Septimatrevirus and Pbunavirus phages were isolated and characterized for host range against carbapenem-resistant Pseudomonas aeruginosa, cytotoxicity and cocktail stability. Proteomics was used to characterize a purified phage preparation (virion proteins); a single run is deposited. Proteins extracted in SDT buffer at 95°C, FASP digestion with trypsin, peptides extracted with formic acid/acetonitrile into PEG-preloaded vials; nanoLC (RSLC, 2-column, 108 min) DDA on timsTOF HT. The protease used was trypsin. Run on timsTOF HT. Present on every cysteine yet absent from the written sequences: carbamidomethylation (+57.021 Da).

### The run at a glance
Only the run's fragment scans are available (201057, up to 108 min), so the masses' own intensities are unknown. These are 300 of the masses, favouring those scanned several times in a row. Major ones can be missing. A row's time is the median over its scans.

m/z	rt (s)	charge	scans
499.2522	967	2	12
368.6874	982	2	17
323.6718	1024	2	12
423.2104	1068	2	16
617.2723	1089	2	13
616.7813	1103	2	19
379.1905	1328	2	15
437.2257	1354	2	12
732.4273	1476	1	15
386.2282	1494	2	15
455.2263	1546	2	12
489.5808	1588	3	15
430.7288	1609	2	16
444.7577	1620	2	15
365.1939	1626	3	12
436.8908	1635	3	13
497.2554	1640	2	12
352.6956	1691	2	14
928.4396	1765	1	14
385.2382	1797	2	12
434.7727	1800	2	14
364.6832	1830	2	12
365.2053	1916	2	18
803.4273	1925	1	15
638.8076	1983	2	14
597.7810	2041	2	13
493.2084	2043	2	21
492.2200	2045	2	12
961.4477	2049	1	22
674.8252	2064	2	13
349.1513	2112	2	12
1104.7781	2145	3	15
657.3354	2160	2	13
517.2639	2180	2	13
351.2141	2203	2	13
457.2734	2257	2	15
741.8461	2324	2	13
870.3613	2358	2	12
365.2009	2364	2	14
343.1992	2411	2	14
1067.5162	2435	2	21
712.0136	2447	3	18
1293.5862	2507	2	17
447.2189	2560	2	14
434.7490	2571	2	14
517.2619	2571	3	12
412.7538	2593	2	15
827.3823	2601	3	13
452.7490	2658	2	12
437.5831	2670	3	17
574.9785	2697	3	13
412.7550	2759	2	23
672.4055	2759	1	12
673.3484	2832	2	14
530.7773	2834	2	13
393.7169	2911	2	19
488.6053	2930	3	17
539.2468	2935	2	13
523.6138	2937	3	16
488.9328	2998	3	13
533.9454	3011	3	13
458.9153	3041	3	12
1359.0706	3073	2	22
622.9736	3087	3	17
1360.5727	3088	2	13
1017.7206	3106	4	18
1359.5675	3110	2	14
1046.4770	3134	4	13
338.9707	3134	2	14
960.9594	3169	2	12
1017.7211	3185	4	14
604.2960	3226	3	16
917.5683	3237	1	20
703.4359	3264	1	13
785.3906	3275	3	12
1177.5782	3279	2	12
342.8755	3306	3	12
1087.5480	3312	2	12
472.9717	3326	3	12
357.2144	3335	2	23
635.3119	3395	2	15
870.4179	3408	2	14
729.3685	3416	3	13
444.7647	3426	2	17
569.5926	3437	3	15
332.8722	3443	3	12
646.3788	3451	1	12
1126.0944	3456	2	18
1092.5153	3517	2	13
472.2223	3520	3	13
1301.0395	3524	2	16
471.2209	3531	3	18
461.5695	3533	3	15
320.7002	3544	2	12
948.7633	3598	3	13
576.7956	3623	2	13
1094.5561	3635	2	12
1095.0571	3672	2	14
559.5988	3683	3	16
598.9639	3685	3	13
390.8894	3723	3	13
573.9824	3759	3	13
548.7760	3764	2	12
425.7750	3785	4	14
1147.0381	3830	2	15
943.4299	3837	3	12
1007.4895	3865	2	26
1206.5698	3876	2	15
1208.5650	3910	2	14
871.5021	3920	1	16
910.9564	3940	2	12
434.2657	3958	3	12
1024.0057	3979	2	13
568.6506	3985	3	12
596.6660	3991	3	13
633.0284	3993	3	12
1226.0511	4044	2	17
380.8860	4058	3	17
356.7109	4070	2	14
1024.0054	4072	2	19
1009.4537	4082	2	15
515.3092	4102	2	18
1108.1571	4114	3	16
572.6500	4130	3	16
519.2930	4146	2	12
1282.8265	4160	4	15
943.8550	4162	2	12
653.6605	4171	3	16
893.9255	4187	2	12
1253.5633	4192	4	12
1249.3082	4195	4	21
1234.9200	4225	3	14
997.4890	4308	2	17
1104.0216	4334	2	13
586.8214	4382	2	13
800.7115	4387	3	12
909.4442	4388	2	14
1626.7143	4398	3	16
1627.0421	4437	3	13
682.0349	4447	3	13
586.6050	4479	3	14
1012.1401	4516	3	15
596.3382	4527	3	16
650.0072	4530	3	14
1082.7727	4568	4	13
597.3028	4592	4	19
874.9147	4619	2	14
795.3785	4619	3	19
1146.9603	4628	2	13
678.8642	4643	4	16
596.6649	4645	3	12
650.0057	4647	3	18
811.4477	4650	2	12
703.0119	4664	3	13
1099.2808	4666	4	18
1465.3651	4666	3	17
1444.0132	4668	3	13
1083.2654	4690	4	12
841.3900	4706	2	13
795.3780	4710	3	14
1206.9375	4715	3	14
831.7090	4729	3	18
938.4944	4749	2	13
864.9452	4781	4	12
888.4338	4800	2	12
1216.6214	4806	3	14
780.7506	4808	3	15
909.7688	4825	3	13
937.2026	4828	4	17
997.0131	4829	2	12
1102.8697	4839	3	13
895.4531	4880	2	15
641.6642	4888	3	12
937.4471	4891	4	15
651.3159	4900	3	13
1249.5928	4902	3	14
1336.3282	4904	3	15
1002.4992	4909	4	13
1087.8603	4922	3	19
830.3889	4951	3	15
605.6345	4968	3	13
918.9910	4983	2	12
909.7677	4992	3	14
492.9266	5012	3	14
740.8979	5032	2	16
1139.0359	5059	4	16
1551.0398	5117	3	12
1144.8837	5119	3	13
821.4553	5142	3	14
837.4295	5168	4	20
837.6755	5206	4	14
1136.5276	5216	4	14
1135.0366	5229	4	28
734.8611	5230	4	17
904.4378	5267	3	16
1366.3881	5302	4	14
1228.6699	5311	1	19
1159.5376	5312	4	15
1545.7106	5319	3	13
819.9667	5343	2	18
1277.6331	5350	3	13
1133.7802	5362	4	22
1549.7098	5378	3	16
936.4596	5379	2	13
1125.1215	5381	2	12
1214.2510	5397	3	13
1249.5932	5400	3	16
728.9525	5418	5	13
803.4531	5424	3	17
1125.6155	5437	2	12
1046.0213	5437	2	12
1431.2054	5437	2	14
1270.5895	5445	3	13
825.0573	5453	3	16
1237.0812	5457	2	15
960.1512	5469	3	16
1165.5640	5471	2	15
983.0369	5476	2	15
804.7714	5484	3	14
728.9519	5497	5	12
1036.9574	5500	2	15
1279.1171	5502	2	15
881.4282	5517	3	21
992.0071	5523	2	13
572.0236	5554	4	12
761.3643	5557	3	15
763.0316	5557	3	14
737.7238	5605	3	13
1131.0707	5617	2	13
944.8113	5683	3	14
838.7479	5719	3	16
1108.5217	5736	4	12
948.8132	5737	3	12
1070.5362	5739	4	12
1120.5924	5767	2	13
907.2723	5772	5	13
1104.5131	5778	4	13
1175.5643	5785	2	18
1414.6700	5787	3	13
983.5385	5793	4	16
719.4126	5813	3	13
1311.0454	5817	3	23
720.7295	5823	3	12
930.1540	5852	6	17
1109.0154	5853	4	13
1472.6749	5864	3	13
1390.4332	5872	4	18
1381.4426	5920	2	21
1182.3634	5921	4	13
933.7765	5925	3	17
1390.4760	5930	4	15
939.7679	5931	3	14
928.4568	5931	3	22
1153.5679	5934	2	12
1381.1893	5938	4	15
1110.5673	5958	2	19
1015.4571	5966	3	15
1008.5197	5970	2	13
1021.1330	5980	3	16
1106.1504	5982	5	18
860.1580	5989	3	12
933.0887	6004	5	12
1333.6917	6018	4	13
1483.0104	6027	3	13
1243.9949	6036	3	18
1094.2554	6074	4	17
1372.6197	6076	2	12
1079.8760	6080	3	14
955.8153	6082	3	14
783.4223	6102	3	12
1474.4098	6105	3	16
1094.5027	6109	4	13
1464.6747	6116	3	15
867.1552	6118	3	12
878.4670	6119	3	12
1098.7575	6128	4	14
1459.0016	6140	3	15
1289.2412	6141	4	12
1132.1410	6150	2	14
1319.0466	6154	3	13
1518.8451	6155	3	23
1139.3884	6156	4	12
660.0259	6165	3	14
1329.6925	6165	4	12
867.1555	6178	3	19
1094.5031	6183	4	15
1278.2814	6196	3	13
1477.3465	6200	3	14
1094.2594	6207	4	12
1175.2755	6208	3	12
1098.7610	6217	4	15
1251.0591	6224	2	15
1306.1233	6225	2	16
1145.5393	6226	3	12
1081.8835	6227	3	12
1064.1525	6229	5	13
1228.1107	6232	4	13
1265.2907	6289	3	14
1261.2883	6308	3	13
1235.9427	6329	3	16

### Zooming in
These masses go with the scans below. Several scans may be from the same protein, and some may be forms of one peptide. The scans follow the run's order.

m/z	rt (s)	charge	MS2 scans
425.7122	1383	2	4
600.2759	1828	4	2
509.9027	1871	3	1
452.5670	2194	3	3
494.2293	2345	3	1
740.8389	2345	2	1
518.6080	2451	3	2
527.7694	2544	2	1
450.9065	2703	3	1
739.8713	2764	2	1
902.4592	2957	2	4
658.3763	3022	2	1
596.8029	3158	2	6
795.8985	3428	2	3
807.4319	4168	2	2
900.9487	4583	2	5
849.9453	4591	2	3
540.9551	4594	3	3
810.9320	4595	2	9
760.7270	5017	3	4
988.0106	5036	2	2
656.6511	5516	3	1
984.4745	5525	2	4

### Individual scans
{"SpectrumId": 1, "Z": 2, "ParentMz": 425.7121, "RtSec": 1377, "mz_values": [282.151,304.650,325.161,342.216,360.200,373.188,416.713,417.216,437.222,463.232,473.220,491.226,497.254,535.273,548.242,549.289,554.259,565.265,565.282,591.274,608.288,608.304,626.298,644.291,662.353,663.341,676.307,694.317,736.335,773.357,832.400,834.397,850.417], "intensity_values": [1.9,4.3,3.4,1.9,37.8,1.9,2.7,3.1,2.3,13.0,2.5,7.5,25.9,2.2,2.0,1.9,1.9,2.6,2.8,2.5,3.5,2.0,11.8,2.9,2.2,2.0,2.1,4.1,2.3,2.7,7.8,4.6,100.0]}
Leading candidate: Q(-17.03)LEHGQR 75% / none of these 25%
Marked peaks:
304.650: y5-H2O++
360.200: y3+
416.713: parent-H2O++
463.232: a4+
473.220: b4-H2O+
491.226: b4+
497.254: y4+
548.242: b5+
608.288: y5-H2O+
626.298: y5+
676.307: b6+
850.417: parent+

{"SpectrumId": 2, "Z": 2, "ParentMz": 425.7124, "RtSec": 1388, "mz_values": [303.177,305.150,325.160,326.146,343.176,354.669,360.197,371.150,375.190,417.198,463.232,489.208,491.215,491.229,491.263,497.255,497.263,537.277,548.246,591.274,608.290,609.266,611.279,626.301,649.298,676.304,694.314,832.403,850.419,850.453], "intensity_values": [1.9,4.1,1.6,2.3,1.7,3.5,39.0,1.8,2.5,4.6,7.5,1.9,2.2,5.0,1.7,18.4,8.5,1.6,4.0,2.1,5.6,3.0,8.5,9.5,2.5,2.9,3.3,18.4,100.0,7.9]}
Leading candidate: Q(-17.03)LEHGQR 75% / none of these 25%
Marked peaks:
303.177: y2+
343.176: y3-NH3+
360.197: y3+
417.198: parent-NH3++
463.232: a4+
491.229: b4+
497.255: y4+
548.246: b5+
608.290: y5-H2O+
609.266: y5-NH3+
626.301: y5+
676.304: b6+
850.419: parent+

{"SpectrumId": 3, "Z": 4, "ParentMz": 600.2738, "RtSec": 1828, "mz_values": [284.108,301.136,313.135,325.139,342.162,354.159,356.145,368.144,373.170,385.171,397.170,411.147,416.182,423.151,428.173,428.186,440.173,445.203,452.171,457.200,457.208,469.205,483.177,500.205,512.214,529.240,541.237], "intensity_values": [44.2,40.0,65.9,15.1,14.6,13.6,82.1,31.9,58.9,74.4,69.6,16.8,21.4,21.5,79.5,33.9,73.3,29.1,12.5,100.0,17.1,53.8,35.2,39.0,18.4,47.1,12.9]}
Leading candidate: no reliable match

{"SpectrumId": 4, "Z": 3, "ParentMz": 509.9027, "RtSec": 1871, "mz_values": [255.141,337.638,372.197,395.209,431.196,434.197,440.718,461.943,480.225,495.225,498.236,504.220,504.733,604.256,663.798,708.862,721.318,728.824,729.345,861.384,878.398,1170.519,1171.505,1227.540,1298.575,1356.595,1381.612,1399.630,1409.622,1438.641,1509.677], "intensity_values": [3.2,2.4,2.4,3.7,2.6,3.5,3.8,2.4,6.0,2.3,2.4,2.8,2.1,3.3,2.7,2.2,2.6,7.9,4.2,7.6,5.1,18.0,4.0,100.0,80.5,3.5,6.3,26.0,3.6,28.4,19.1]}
Leading candidate: AGTAGYEPDRDGYR 99%
Marked peaks:
395.209: y3+
431.196: y7-NH3++
495.225: y8-H2O++
504.220: parent-NH3+++
728.824: y13++
861.384: y7-NH3+
878.398: y7+
1170.519: y9+
1227.540: y10+
1298.575: y11+
1381.612: y12-H2O+
1399.630: y12+
1438.641: y13-H2O+

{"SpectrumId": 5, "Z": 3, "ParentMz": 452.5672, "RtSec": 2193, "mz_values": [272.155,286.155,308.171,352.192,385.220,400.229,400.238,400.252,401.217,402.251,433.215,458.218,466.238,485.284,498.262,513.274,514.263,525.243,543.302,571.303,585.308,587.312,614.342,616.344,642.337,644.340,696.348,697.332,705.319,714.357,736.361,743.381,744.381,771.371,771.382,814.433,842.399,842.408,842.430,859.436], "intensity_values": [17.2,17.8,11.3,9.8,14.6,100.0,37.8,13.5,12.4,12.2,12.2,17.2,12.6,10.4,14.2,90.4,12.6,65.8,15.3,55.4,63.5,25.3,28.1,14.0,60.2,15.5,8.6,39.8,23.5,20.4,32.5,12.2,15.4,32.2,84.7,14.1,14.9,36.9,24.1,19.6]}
Leading candidate: IRDWAEANPQR 99%
Marked peaks:
286.155: b4++
385.220: b3+
400.229: y3+
458.218: RDW internal
514.263: y4+
543.302: a4+
571.303: b4+
585.308: y5+
614.342: a5+
642.337: b5+
696.348: y6-H2O+
697.332: y6-NH3+
714.357: y6+
743.381: a6+
771.382: b6+
842.408: b7+

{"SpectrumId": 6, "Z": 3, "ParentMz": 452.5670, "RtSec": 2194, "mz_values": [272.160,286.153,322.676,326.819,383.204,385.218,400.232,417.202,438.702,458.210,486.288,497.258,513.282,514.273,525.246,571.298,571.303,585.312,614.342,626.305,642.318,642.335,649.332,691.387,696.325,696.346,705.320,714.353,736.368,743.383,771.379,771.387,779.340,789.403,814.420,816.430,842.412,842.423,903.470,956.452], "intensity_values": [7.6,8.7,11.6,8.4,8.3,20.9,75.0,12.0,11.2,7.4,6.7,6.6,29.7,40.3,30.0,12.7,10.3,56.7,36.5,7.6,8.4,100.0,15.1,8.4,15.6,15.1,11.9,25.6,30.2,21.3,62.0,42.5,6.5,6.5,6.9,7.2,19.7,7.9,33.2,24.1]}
Same precursor as scan 5 and at about the same time. Shared peaks include scan 5's b4++, b5+, b6+, b7+, y3+, y4+, y5+ and y6+.
Leading candidate: IRDWAEANPQR 99%
Marked peaks:
286.153: b4++
383.204: y3-NH3+
385.218: b3+
400.232: y3+
514.273: y4+
571.298: b4+
585.312: y5+
614.342: a5+
642.335: b5+
696.346: y6-H2O+
714.353: y6+
743.383: a6+
771.379: b6+
814.420: a7+
842.412: b7+
956.452: b8+

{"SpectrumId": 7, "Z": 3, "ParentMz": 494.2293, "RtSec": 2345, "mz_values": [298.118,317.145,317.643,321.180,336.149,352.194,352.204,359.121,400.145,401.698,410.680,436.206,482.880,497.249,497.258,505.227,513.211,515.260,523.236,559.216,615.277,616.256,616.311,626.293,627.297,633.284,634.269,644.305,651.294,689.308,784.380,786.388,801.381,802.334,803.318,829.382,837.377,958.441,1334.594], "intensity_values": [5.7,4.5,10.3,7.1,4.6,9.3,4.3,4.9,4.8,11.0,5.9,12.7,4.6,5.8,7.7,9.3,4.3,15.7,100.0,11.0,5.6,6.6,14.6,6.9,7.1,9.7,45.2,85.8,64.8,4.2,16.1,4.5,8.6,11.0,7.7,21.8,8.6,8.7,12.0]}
Leading candidate: LHTYEWQSDSSK 99%
Marked peaks:
317.145: y6-H2O++
321.180: y3+
352.194: b3+
410.680: y7-NH3++
436.206: y4+
497.249: b4-H2O+
505.227: y5-H2O+
515.260: b4+
523.236: y5+
616.311: a5+
626.293: b5-H2O+
633.284: y6-H2O+
634.269: y6-NH3+
644.305: b5+
651.294: y6+
837.377: y7+
958.441: b7+

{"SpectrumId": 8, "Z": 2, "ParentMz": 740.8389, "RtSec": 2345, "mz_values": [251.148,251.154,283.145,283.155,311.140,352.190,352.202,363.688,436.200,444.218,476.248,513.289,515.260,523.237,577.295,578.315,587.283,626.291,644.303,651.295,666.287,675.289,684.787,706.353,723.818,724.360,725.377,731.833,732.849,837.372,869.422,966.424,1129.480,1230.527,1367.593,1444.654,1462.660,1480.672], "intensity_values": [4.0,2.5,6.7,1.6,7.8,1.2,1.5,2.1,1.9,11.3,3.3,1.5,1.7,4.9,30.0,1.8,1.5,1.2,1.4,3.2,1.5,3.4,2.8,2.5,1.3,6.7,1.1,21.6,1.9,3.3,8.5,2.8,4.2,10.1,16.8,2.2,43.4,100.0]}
Same neutral mass as scan 7, at another charge and at about the same time. Shared peaks include scan 7's b3+, b4+, b5+, y4+, y5+, y6+ and y7+.
Leading candidate: LHTYEWQSDSSK 99%
Marked peaks:
251.148: b2+
352.202: b3+
436.200: y4+
515.260: b4+
523.237: y5+
626.291: b5-H2O+
644.303: b5+
651.295: y6+
675.289: y11-H2O++
731.833: parent-H2O++
837.372: y7+
966.424: y8+
1129.480: y9+
1230.527: y10+
1367.593: y11+
1480.672: parent+

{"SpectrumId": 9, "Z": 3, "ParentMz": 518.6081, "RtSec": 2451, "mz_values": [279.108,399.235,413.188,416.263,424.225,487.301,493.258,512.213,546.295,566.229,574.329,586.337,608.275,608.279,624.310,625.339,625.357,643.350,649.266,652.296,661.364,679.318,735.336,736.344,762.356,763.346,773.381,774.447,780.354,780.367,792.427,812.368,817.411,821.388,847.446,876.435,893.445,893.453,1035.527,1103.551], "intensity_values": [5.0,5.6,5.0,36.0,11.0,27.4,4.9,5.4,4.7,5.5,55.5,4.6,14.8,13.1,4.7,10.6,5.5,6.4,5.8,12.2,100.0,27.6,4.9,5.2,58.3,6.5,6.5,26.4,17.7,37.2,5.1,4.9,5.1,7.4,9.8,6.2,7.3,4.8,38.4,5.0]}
Leading candidate: IHNQDATLSSAGALR 99%
Marked peaks:
399.235: y4-NH3+
416.263: y4+
487.301: y5+
493.258: b4+
574.329: y6+
608.279: b5+
643.350: y7-H2O+
661.364: y7+
679.318: b6+
762.356: b7-H2O+
763.346: b7-NH3+
774.447: y8+
780.367: b7+
876.435: b8-NH3+
893.445: b8+

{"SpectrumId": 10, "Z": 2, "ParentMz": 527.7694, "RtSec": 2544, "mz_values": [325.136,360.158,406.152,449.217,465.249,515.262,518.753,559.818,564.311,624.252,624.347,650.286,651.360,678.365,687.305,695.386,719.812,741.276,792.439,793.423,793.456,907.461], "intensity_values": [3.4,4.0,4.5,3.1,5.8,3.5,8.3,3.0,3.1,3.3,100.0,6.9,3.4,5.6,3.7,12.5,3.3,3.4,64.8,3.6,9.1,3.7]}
Leading candidate: FDPAPPTGPR 90%
Marked peaks:
360.158: b3+
624.347: y6+
678.365: y7-NH3+
695.386: y7+
792.439: y8+
907.461: y9+

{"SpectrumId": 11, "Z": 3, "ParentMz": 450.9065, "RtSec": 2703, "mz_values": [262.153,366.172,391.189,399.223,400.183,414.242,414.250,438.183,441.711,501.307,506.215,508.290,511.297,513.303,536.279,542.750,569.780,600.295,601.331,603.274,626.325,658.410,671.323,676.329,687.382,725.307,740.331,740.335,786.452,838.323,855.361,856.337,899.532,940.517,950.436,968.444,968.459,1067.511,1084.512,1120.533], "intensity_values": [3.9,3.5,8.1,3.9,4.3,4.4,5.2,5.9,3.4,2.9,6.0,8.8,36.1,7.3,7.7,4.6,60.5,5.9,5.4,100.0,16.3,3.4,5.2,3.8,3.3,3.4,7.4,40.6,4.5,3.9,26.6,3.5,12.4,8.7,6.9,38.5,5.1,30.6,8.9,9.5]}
Leading candidate: VIAVLDHPDESR 99%
Marked peaks:
262.153: y2+
391.189: y3+
399.223: AVLD internal
414.242: b8-H2O++
506.215: y4+
536.279: b10-H2O++
569.780: y10++
603.274: y5+
626.325: y11++
740.331: y6+
838.323: y7-NH3+
855.361: y7+
950.436: y8-H2O+
968.444: y8+
1067.511: y9+
1120.533: y10-H2O+

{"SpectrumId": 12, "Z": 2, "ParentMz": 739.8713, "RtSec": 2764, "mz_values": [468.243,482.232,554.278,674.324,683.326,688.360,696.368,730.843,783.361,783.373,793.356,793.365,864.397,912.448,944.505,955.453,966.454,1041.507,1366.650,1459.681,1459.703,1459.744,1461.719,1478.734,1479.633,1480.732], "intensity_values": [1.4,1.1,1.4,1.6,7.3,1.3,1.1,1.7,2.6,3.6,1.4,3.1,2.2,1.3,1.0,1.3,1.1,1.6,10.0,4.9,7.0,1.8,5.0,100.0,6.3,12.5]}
Leading candidate: LPAGGQATPMSYTGK 85% / none of these 15%
Marked peaks:
468.243: y4+
674.324: y14-H2O++
683.326: y14++
696.368: b8+
783.373: y7+
955.453: y9+
1478.734: parent+

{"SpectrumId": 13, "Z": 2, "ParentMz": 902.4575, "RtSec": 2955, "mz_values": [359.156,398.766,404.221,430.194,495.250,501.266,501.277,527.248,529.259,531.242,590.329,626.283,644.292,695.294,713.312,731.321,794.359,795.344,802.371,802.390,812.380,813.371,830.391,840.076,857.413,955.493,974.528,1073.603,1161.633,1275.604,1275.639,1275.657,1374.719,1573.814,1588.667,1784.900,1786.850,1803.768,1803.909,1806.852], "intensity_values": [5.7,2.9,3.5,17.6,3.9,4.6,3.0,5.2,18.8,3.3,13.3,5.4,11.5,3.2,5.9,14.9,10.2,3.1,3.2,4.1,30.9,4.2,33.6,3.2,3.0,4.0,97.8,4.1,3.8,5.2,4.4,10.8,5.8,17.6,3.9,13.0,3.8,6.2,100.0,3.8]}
Leading candidate: TEQAVDSVPSTVSVQTR 99%
Marked peaks:
359.156: b3+
404.221: y3+
430.194: b4+
501.266: a5+
529.259: b5+
590.329: y5+
626.283: b6-H2O+
644.292: b6+
713.312: b7-H2O+
731.321: b7+
802.390: a8+
812.380: b8-H2O+
813.371: b8-NH3+
830.391: b8+
974.528: y9+
1073.603: y10+
1275.657: y12+
1374.719: y13+
1573.814: y15+
1803.909: parent+

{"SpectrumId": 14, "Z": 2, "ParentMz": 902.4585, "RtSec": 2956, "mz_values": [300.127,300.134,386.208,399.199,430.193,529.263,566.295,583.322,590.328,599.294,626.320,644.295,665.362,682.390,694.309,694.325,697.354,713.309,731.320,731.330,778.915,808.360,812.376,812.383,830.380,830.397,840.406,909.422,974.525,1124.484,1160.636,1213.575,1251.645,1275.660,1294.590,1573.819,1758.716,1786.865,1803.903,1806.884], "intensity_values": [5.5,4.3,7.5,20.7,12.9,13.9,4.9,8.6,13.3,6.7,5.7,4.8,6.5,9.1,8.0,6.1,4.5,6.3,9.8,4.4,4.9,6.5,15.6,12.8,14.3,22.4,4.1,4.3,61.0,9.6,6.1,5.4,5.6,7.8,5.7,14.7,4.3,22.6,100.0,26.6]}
Same precursor as scan 13 and at about the same time. The peaks in common include that scan's b5+, b6+, b7+, b8+, y5+, y9+, y12+ and y15+.
Leading candidate: TEQAVDSVPSTVSVQTR 90%
Marked peaks:
386.208: y3-H2O+
430.193: b4+
529.263: b5+
590.328: y5+
644.295: b6+
713.309: b7-H2O+
731.320: b7+
812.376: b8-H2O+
830.397: b8+
909.422: b9-H2O+
974.525: y9+
1160.636: y11+
1275.660: y12+
1573.819: y15+
1803.903: parent+

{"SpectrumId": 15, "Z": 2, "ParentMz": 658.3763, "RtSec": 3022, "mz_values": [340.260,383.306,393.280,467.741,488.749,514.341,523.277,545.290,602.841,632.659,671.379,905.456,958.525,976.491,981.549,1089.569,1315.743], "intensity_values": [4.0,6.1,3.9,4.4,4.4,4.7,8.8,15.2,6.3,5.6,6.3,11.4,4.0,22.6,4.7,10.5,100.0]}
Leading candidate: LILAMERPTSGK 90%
Marked peaks:
340.260: b3+
488.749: y9++
545.290: y10++
671.379: b6+
905.456: y8+
976.491: y9+
1089.569: y10+
1315.743: parent+

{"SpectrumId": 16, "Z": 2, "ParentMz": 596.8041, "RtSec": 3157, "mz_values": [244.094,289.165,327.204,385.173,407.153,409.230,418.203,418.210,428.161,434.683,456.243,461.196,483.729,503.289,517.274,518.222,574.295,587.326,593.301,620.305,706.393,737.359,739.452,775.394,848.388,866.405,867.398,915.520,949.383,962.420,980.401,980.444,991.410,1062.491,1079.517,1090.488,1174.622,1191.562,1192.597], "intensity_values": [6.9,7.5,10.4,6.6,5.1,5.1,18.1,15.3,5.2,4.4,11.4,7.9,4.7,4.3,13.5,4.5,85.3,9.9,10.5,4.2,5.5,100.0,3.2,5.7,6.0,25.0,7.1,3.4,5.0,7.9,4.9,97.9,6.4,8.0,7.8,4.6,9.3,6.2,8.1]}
Leading candidate: LVNEYGVEGGR 99%
Marked peaks:
244.094: NE internal
289.165: y3+
327.204: b3+
407.153: NEY internal
418.203: y4+
456.243: b4+
517.274: y5+
574.295: y6+
737.359: y7+
775.394: b7+
848.388: y8-H2O+
866.405: y8+
962.420: y9-H2O+
980.444: y9+
1062.491: y10-NH3+
1079.517: y10+
1192.597: parent+

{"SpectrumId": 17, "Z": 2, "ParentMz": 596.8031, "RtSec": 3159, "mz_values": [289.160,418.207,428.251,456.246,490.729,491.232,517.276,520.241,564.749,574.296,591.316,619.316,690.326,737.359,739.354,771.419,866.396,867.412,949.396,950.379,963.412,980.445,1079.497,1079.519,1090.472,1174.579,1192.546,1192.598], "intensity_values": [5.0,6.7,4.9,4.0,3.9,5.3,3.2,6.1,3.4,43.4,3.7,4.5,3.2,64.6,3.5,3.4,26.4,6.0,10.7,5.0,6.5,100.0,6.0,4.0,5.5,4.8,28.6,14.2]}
The same precursor as scan 16 and at about the same time. The peaks in common include that scan's y3+, y4+, y5+, y6+, y7+, y8+, y9+ and y10+.
Leading candidate: LVNEYGVEGGR 99%
Marked peaks:
289.160: y3+
418.207: y4+
428.251: a4+
456.246: b4+
490.729: y9++
517.276: y5+
574.296: y6+
591.316: a5+
619.316: b5+
737.359: y7+
866.396: y8+
963.412: y9-NH3+
980.445: y9+
1079.519: y10+
1192.598: parent+

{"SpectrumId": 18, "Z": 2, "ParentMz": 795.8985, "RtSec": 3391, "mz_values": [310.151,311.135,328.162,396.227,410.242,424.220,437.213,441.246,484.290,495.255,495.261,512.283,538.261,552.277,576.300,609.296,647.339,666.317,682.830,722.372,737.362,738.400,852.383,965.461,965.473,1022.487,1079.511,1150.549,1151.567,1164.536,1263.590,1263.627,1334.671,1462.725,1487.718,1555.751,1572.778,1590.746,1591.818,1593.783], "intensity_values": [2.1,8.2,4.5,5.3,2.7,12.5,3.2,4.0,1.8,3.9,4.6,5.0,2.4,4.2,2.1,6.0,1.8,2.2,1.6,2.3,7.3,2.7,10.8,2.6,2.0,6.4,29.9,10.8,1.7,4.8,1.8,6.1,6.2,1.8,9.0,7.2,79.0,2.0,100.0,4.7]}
Leading candidate: QQALAGGIDAQTFDR 99%
Marked peaks:
310.151: b3-H2O+
311.135: b3-NH3+
328.162: b3+
424.220: b4-NH3+
437.213: y3+
441.246: b4+
484.290: a5+
495.255: b5-NH3+
512.283: b5+
538.261: y4+
552.277: b6-NH3+
609.296: b7-NH3+
666.317: y5+
737.362: y6+
852.383: y7+
965.473: y8+
1022.487: y9+
1079.511: y10+
1150.549: y11+
1263.627: y12+
1334.671: y13+
1462.725: y14+

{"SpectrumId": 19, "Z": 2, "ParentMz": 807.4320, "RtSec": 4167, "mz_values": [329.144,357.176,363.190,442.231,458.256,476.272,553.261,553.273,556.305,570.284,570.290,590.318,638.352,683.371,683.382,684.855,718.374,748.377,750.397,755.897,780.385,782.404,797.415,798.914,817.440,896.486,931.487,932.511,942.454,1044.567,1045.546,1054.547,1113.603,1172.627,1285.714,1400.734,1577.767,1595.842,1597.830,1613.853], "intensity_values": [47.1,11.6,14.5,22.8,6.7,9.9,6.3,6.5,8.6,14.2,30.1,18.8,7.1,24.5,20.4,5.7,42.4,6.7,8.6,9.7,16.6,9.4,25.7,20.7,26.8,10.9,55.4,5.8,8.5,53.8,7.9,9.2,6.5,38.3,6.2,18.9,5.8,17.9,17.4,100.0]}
Leading candidate: NVDLQLNVQNLTDK 99%
Marked peaks:
329.144: b3+
357.176: DLQ internal
363.190: y3+
442.231: b4+
458.256: y4-H2O+
476.272: y4+
553.261: b5-NH3+
570.290: b5+
590.318: y5+
683.371: b6+
718.374: y6+
750.397: y13++
780.385: b7-NH3+
797.415: b7+
798.914: parent-NH3++
817.440: y7+
896.486: b8+
931.487: y8+
1044.567: y9+
1172.627: y10+
1285.714: y11+
1400.734: y12+
1613.853: parent+

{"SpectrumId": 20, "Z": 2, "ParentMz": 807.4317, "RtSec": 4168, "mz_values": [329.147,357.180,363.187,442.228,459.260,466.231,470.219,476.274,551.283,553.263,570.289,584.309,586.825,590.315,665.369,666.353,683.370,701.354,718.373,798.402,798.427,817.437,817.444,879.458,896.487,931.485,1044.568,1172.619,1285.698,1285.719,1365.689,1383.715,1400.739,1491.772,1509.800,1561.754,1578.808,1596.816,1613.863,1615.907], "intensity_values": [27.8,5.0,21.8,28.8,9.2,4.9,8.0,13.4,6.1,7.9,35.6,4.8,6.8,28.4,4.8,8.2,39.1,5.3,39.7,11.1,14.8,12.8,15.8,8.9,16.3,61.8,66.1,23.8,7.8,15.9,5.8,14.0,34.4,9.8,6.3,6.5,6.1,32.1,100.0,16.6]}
Same precursor as scan 19 and at about the same time. Shared peaks include that scan's y5+, y6+, y7+, y8+, y9+, y10+, y11+ and y12+.
Leading candidate: NVDLQLNVQNLTDK 99%
Marked peaks:
329.147: b3+
357.180: DLQ internal
363.187: y3+
442.228: b4+
476.274: y4+
553.263: b5-NH3+
570.289: b5+
586.825: y10++
590.315: y5+
665.369: b6-H2O+
666.353: b6-NH3+
683.370: b6+
701.354: y6-NH3+
718.373: y6+
798.427: parent-H2O++
817.444: y7+
879.458: b8-NH3+
896.487: b8+
931.485: y8+
1044.568: y9+
1172.619: y10+
1285.719: y11+
1383.715: y12-NH3+
1400.739: y12+

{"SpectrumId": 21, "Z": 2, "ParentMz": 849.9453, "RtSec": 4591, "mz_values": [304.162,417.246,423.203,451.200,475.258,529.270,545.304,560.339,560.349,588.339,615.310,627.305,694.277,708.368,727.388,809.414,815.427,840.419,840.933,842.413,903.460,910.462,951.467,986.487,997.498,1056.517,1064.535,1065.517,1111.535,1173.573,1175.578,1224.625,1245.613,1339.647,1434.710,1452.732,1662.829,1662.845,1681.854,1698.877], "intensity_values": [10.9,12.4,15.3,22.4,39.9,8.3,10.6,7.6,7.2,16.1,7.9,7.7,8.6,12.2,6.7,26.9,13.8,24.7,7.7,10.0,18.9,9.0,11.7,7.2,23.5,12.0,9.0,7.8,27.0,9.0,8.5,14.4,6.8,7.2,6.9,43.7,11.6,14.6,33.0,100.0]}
Leading candidate: FVLDLNSTTYQIER 99%
Marked peaks:
304.162: y2+
417.246: y3+
475.258: b4+
545.304: y4+
588.339: b5+
708.368: y5+
809.414: y6+
840.933: parent-H2O++
910.462: y7+
997.498: y8+
1111.535: y9+
1224.625: y10+
1339.647: y11+
1434.710: y12-H2O+
1452.732: y12+
1698.877: parent+

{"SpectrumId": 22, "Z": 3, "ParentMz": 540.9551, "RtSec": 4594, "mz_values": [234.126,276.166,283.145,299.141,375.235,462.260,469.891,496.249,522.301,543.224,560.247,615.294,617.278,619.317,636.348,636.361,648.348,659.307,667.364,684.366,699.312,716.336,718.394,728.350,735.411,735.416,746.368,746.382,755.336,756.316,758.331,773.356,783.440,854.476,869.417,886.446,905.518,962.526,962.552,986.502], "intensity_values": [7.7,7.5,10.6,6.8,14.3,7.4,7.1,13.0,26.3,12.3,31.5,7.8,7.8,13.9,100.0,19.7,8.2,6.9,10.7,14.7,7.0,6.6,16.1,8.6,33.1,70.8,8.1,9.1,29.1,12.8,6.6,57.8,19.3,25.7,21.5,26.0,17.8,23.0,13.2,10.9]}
Leading candidate: YGPQNVGGIVNFVTR 99%
Marked peaks:
276.166: y2+
375.235: y3+
496.249: PQNVG internal
522.301: y4+
543.224: b5-NH3+
560.247: b5+
619.317: y5-NH3+
636.348: y5+
659.307: b6+
699.312: b7-NH3+
716.336: b7+
718.394: y6-NH3+
735.416: y6+
755.336: b8-H2O+
773.356: b8+
869.417: b9-NH3+
886.446: b9+
905.518: y8+
962.552: y9+

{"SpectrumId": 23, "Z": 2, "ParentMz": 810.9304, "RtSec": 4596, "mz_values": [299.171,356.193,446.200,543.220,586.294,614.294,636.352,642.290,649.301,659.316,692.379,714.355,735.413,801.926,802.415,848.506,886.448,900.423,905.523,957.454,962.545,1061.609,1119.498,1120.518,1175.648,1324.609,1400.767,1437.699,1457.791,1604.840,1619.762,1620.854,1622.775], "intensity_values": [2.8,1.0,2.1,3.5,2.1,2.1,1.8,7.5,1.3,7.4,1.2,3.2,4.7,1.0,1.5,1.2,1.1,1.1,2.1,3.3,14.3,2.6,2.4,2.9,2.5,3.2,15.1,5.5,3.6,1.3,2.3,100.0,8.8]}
The same neutral mass as scan 22, in a different charge state and at about the same time. The peaks in common include that scan's b6+, b9+, y5+, y6+, y8+ and y9+.
Leading candidate: YGPQNVGGIVNFVTR 99%
Marked peaks:
446.200: b4+
543.220: b5-NH3+
636.352: y5+
642.290: b6-NH3+
659.316: b6+
692.379: y13-NH3++
735.413: y6+
801.926: parent-H2O++
802.415: parent-NH3++
848.506: y7+
886.448: b9+
905.523: y8+
962.545: y9+
1061.609: y10+
1175.648: y11+
1400.767: y13+
1457.791: y14+
1620.854: parent+

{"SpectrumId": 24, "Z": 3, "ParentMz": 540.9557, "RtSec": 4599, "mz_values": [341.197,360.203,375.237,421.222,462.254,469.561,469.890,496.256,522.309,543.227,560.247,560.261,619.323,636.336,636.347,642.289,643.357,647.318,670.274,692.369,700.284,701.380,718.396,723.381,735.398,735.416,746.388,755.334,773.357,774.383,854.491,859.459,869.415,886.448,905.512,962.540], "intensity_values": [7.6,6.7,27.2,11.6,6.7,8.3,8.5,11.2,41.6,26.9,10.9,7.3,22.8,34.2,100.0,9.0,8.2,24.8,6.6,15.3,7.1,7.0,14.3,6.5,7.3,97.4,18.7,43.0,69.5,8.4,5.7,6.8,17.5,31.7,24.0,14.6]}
Same neutral mass as scan 23, in a different charge state and at about the same time. The peaks in common include that scan's b9+, y5+, y6+, y8+ and y9+.
Leading candidate: YGPQNVGGIVNFVTR 99%
Marked peaks:
375.237: y3+
496.256: PQNVG internal
522.309: y4+
543.227: b5-NH3+
560.247: b5+
619.323: y5-NH3+
636.347: y5+
642.289: b6-NH3+
643.357: y12-H2O++
692.369: y13-NH3++
718.396: y6-NH3+
735.416: y6+
755.334: b8-H2O+
773.357: b8+
869.415: b9-NH3+
886.448: b9+
905.512: y8+
962.540: y9+

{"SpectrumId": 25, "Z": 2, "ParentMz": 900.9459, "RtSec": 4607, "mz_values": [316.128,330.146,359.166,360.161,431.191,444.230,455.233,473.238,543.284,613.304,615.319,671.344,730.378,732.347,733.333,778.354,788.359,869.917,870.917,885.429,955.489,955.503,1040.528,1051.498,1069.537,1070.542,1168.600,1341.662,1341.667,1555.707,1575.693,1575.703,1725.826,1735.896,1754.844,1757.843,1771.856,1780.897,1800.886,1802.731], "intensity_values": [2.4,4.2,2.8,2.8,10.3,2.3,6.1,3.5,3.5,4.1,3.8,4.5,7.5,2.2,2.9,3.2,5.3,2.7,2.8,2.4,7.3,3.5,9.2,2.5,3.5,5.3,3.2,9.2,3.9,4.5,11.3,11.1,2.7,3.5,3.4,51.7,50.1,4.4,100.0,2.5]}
Leading candidate: unidentified

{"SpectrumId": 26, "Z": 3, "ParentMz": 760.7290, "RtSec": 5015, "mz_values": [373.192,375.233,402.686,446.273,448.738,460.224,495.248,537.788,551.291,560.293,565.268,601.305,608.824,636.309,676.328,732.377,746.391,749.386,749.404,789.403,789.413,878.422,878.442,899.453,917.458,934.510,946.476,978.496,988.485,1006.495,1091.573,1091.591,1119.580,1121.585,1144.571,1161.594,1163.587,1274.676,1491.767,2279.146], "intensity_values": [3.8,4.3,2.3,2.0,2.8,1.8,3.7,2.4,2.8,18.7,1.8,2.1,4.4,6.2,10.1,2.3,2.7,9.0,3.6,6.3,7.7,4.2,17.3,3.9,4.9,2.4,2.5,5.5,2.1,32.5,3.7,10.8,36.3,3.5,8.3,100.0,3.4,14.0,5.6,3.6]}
Leading candidate: GQHEIALEQLPFQLDDASLR 99%
Marked peaks:
375.233: y3+
446.273: y4+
551.291: b10-H2O++
560.293: b10++
565.268: b5+
608.824: b11++
636.309: b6+
676.328: y6+
732.377: b7-NH3+
746.391: b13++
749.386: b7+
789.413: y7+
878.442: b8+
899.453: y8-H2O+
917.458: y8+
978.496: a9+
988.485: b9-H2O+
1006.495: b9+
1091.591: a10+
1119.580: b10+
1144.571: y10-NH3+
1161.594: y10+
1274.676: y11+
1491.767: b13+

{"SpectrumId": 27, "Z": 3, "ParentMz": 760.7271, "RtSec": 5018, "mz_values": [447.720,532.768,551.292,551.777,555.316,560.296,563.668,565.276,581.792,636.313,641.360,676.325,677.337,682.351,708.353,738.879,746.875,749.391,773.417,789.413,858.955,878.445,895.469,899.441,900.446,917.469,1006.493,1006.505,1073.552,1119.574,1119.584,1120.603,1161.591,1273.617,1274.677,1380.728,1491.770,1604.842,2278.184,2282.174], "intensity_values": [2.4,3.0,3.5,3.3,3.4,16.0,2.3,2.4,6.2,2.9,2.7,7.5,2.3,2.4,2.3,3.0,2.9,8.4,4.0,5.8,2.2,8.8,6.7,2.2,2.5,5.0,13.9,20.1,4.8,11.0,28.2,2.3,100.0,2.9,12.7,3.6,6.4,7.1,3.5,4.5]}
Same precursor as scan 26 and at about the same time. The peaks in common include that scan's b10+, b10++, b13+, y6+, y7+, y8+, y10+ and y11+.
Leading candidate: GQHEIALEQLPFQLDDASLR 99%
Marked peaks:
532.768: y9++
551.292: b10-H2O++
551.777: b10-NH3++
560.296: b10++
565.276: b5+
636.313: b6+
676.325: y6+
682.351: b12++
749.391: b7+
789.413: y7+
878.445: b8+
899.441: y8-H2O+
900.446: y8-NH3+
917.469: y8+
1006.493: b9+
1119.584: b10+
1161.591: y10+
1274.677: y11+
1491.770: b13+
1604.842: b14+

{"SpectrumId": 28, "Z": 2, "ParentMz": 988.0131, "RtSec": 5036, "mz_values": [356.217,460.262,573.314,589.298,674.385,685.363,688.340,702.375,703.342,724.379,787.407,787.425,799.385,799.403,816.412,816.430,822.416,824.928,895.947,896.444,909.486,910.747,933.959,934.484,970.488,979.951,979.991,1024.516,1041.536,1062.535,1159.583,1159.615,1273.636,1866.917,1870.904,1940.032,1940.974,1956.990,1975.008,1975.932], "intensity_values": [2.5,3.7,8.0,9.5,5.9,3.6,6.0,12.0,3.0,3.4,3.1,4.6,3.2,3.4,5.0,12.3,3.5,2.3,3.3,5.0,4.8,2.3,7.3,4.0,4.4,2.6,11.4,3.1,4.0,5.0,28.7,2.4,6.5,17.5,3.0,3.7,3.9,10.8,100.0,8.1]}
Leading candidate: LAFQELNPGAFVDGNINR 99%
Marked peaks:
460.262: b4+
573.314: y5+
589.298: b5+
674.385: a6+
685.363: b6-NH3+
688.340: y6+
702.375: b6+
787.407: y7+
799.403: b7-NH3+
816.430: b7+
822.416: y15++
895.947: y16++
896.444: b8-NH3+
934.484: y8+
970.488: b9+
1024.516: b10-NH3+
1041.536: b10+
1062.535: y10+
1159.583: y11+
1273.636: y12+
1975.008: parent+

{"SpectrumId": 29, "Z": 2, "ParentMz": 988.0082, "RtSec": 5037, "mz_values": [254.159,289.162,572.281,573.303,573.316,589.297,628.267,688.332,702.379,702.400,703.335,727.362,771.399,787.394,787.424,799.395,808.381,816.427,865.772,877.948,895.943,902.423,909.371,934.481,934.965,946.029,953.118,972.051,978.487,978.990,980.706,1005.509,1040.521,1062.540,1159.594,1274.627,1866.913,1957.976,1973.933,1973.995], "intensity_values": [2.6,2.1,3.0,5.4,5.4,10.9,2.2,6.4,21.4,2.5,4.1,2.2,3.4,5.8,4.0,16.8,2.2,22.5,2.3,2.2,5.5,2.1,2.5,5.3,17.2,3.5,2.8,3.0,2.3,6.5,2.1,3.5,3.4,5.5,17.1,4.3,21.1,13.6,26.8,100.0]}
The same precursor as scan 28 and at about the same time. The peaks in common include that scan's b7+, y5+, y6+, y7+, y8+, y10+, y11+ and y16++.
Leading candidate: LAFQELNPGAFVDGNINR 99%
Marked peaks:
289.162: y2+
572.281: b5-NH3+
573.316: y5+
589.297: b5+
688.332: y6+
702.379: b6+
787.394: y7+
799.395: b7-NH3+
816.427: b7+
895.943: y16++
934.481: y8+
978.990: parent-H2O++
1005.509: y9+
1062.540: y10+
1159.594: y11+

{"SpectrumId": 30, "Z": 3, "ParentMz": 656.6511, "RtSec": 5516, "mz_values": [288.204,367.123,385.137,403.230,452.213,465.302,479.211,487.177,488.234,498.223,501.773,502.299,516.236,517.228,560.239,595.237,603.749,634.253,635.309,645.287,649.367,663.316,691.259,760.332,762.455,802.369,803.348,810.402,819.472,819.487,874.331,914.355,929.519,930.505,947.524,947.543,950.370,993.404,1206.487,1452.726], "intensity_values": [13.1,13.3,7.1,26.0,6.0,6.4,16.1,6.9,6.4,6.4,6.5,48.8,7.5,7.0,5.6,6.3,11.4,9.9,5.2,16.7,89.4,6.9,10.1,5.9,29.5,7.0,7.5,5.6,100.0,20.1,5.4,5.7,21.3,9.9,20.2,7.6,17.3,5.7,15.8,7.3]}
Leading candidate: EADSLFDDGAQGLFVDLR 99%
Marked peaks:
288.204: y2+
385.137: b4-H2O+
403.230: y3+
488.234: a5+
498.223: b5-H2O+
502.299: y4+
516.236: b5+
645.287: b6-H2O+
649.367: y5+
762.455: y6+
819.472: y7+
929.519: y8-H2O+
930.505: y8-NH3+
947.524: y8+
950.370: b9+
1206.487: b12+
1452.726: y13+

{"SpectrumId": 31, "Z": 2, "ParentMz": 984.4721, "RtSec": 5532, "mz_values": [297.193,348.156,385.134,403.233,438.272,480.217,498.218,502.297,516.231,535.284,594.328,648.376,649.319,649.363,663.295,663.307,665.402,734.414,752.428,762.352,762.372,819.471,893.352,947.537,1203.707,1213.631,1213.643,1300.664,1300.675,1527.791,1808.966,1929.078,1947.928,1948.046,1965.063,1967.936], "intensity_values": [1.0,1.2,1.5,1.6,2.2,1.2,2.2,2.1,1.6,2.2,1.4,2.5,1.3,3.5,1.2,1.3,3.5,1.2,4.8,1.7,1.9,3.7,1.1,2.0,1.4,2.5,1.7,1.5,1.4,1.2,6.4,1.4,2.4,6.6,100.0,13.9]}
The same neutral mass as scan 30, at another charge and at about the same time. Shared peaks include scan 30's b5+, y3+, y4+, y5+, y7+ and y8+.
Leading candidate: EADSLFDDGAQGLFVDLR 90%
Marked peaks:
385.134: b4-H2O+
403.233: y3+
498.218: b5-H2O+
502.297: y4+
516.231: b5+
649.363: y5+
663.295: b6+
819.471: y7+
893.352: b8+
947.537: y8+
1967.936: parent+
Probable second peptide in the scan: VGPALNLSPQLINLMNDR (2+), giving b5+ 438.272, b7+ 665.402, b8+ 752.428, y6+ 762.352, b12+ 1203.707, y10+ 1213.631, y11+ 1300.664, y13+ 1527.791, y16+ 1808.966

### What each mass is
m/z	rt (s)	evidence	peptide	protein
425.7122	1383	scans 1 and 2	Q(-17.03)LEHGQR (uncertain)	-
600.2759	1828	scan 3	unlabelled	-
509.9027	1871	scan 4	AGTAGYEPDRDGYR	-
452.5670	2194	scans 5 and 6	IRDWAEANPQR	-
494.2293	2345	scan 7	LHTYEWQSDSSK	-
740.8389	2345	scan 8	LHTYEWQSDSSK	-
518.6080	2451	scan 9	IHNQDATLSSAGALR	-
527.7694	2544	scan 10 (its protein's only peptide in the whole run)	FDPAPPTGPR	Uncharacterized protein (A0A7T0M7C9) (rests on one peptide)
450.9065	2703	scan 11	VIAVLDHPDESR	-
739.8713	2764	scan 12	LPAGGQATPMSYTGK	-
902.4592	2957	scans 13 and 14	TEQAVDSVPSTVSVQTR	-
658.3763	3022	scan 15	LILAMERPTSGK	-
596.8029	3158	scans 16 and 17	LVNEYGVEGGR	-
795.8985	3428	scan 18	QQALAGGIDAQTFDR	-
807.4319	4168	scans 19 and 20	NVDLQLNVQNLTDK	-
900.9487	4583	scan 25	unlabelled	-
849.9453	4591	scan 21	FVLDLNSTTYQIER	-
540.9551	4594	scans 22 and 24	YGPQNVGGIVNFVTR	-
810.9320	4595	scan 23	YGPQNVGGIVNFVTR	-
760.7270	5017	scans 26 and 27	GQHEIALEQLPFQLDDASLR	-
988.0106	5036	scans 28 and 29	LAFQELNPGAFVDGNINR	-
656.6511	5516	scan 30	EADSLFDDGAQGLFVDLR	-
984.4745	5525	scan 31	EADSLFDDGAQGLFVDLR	-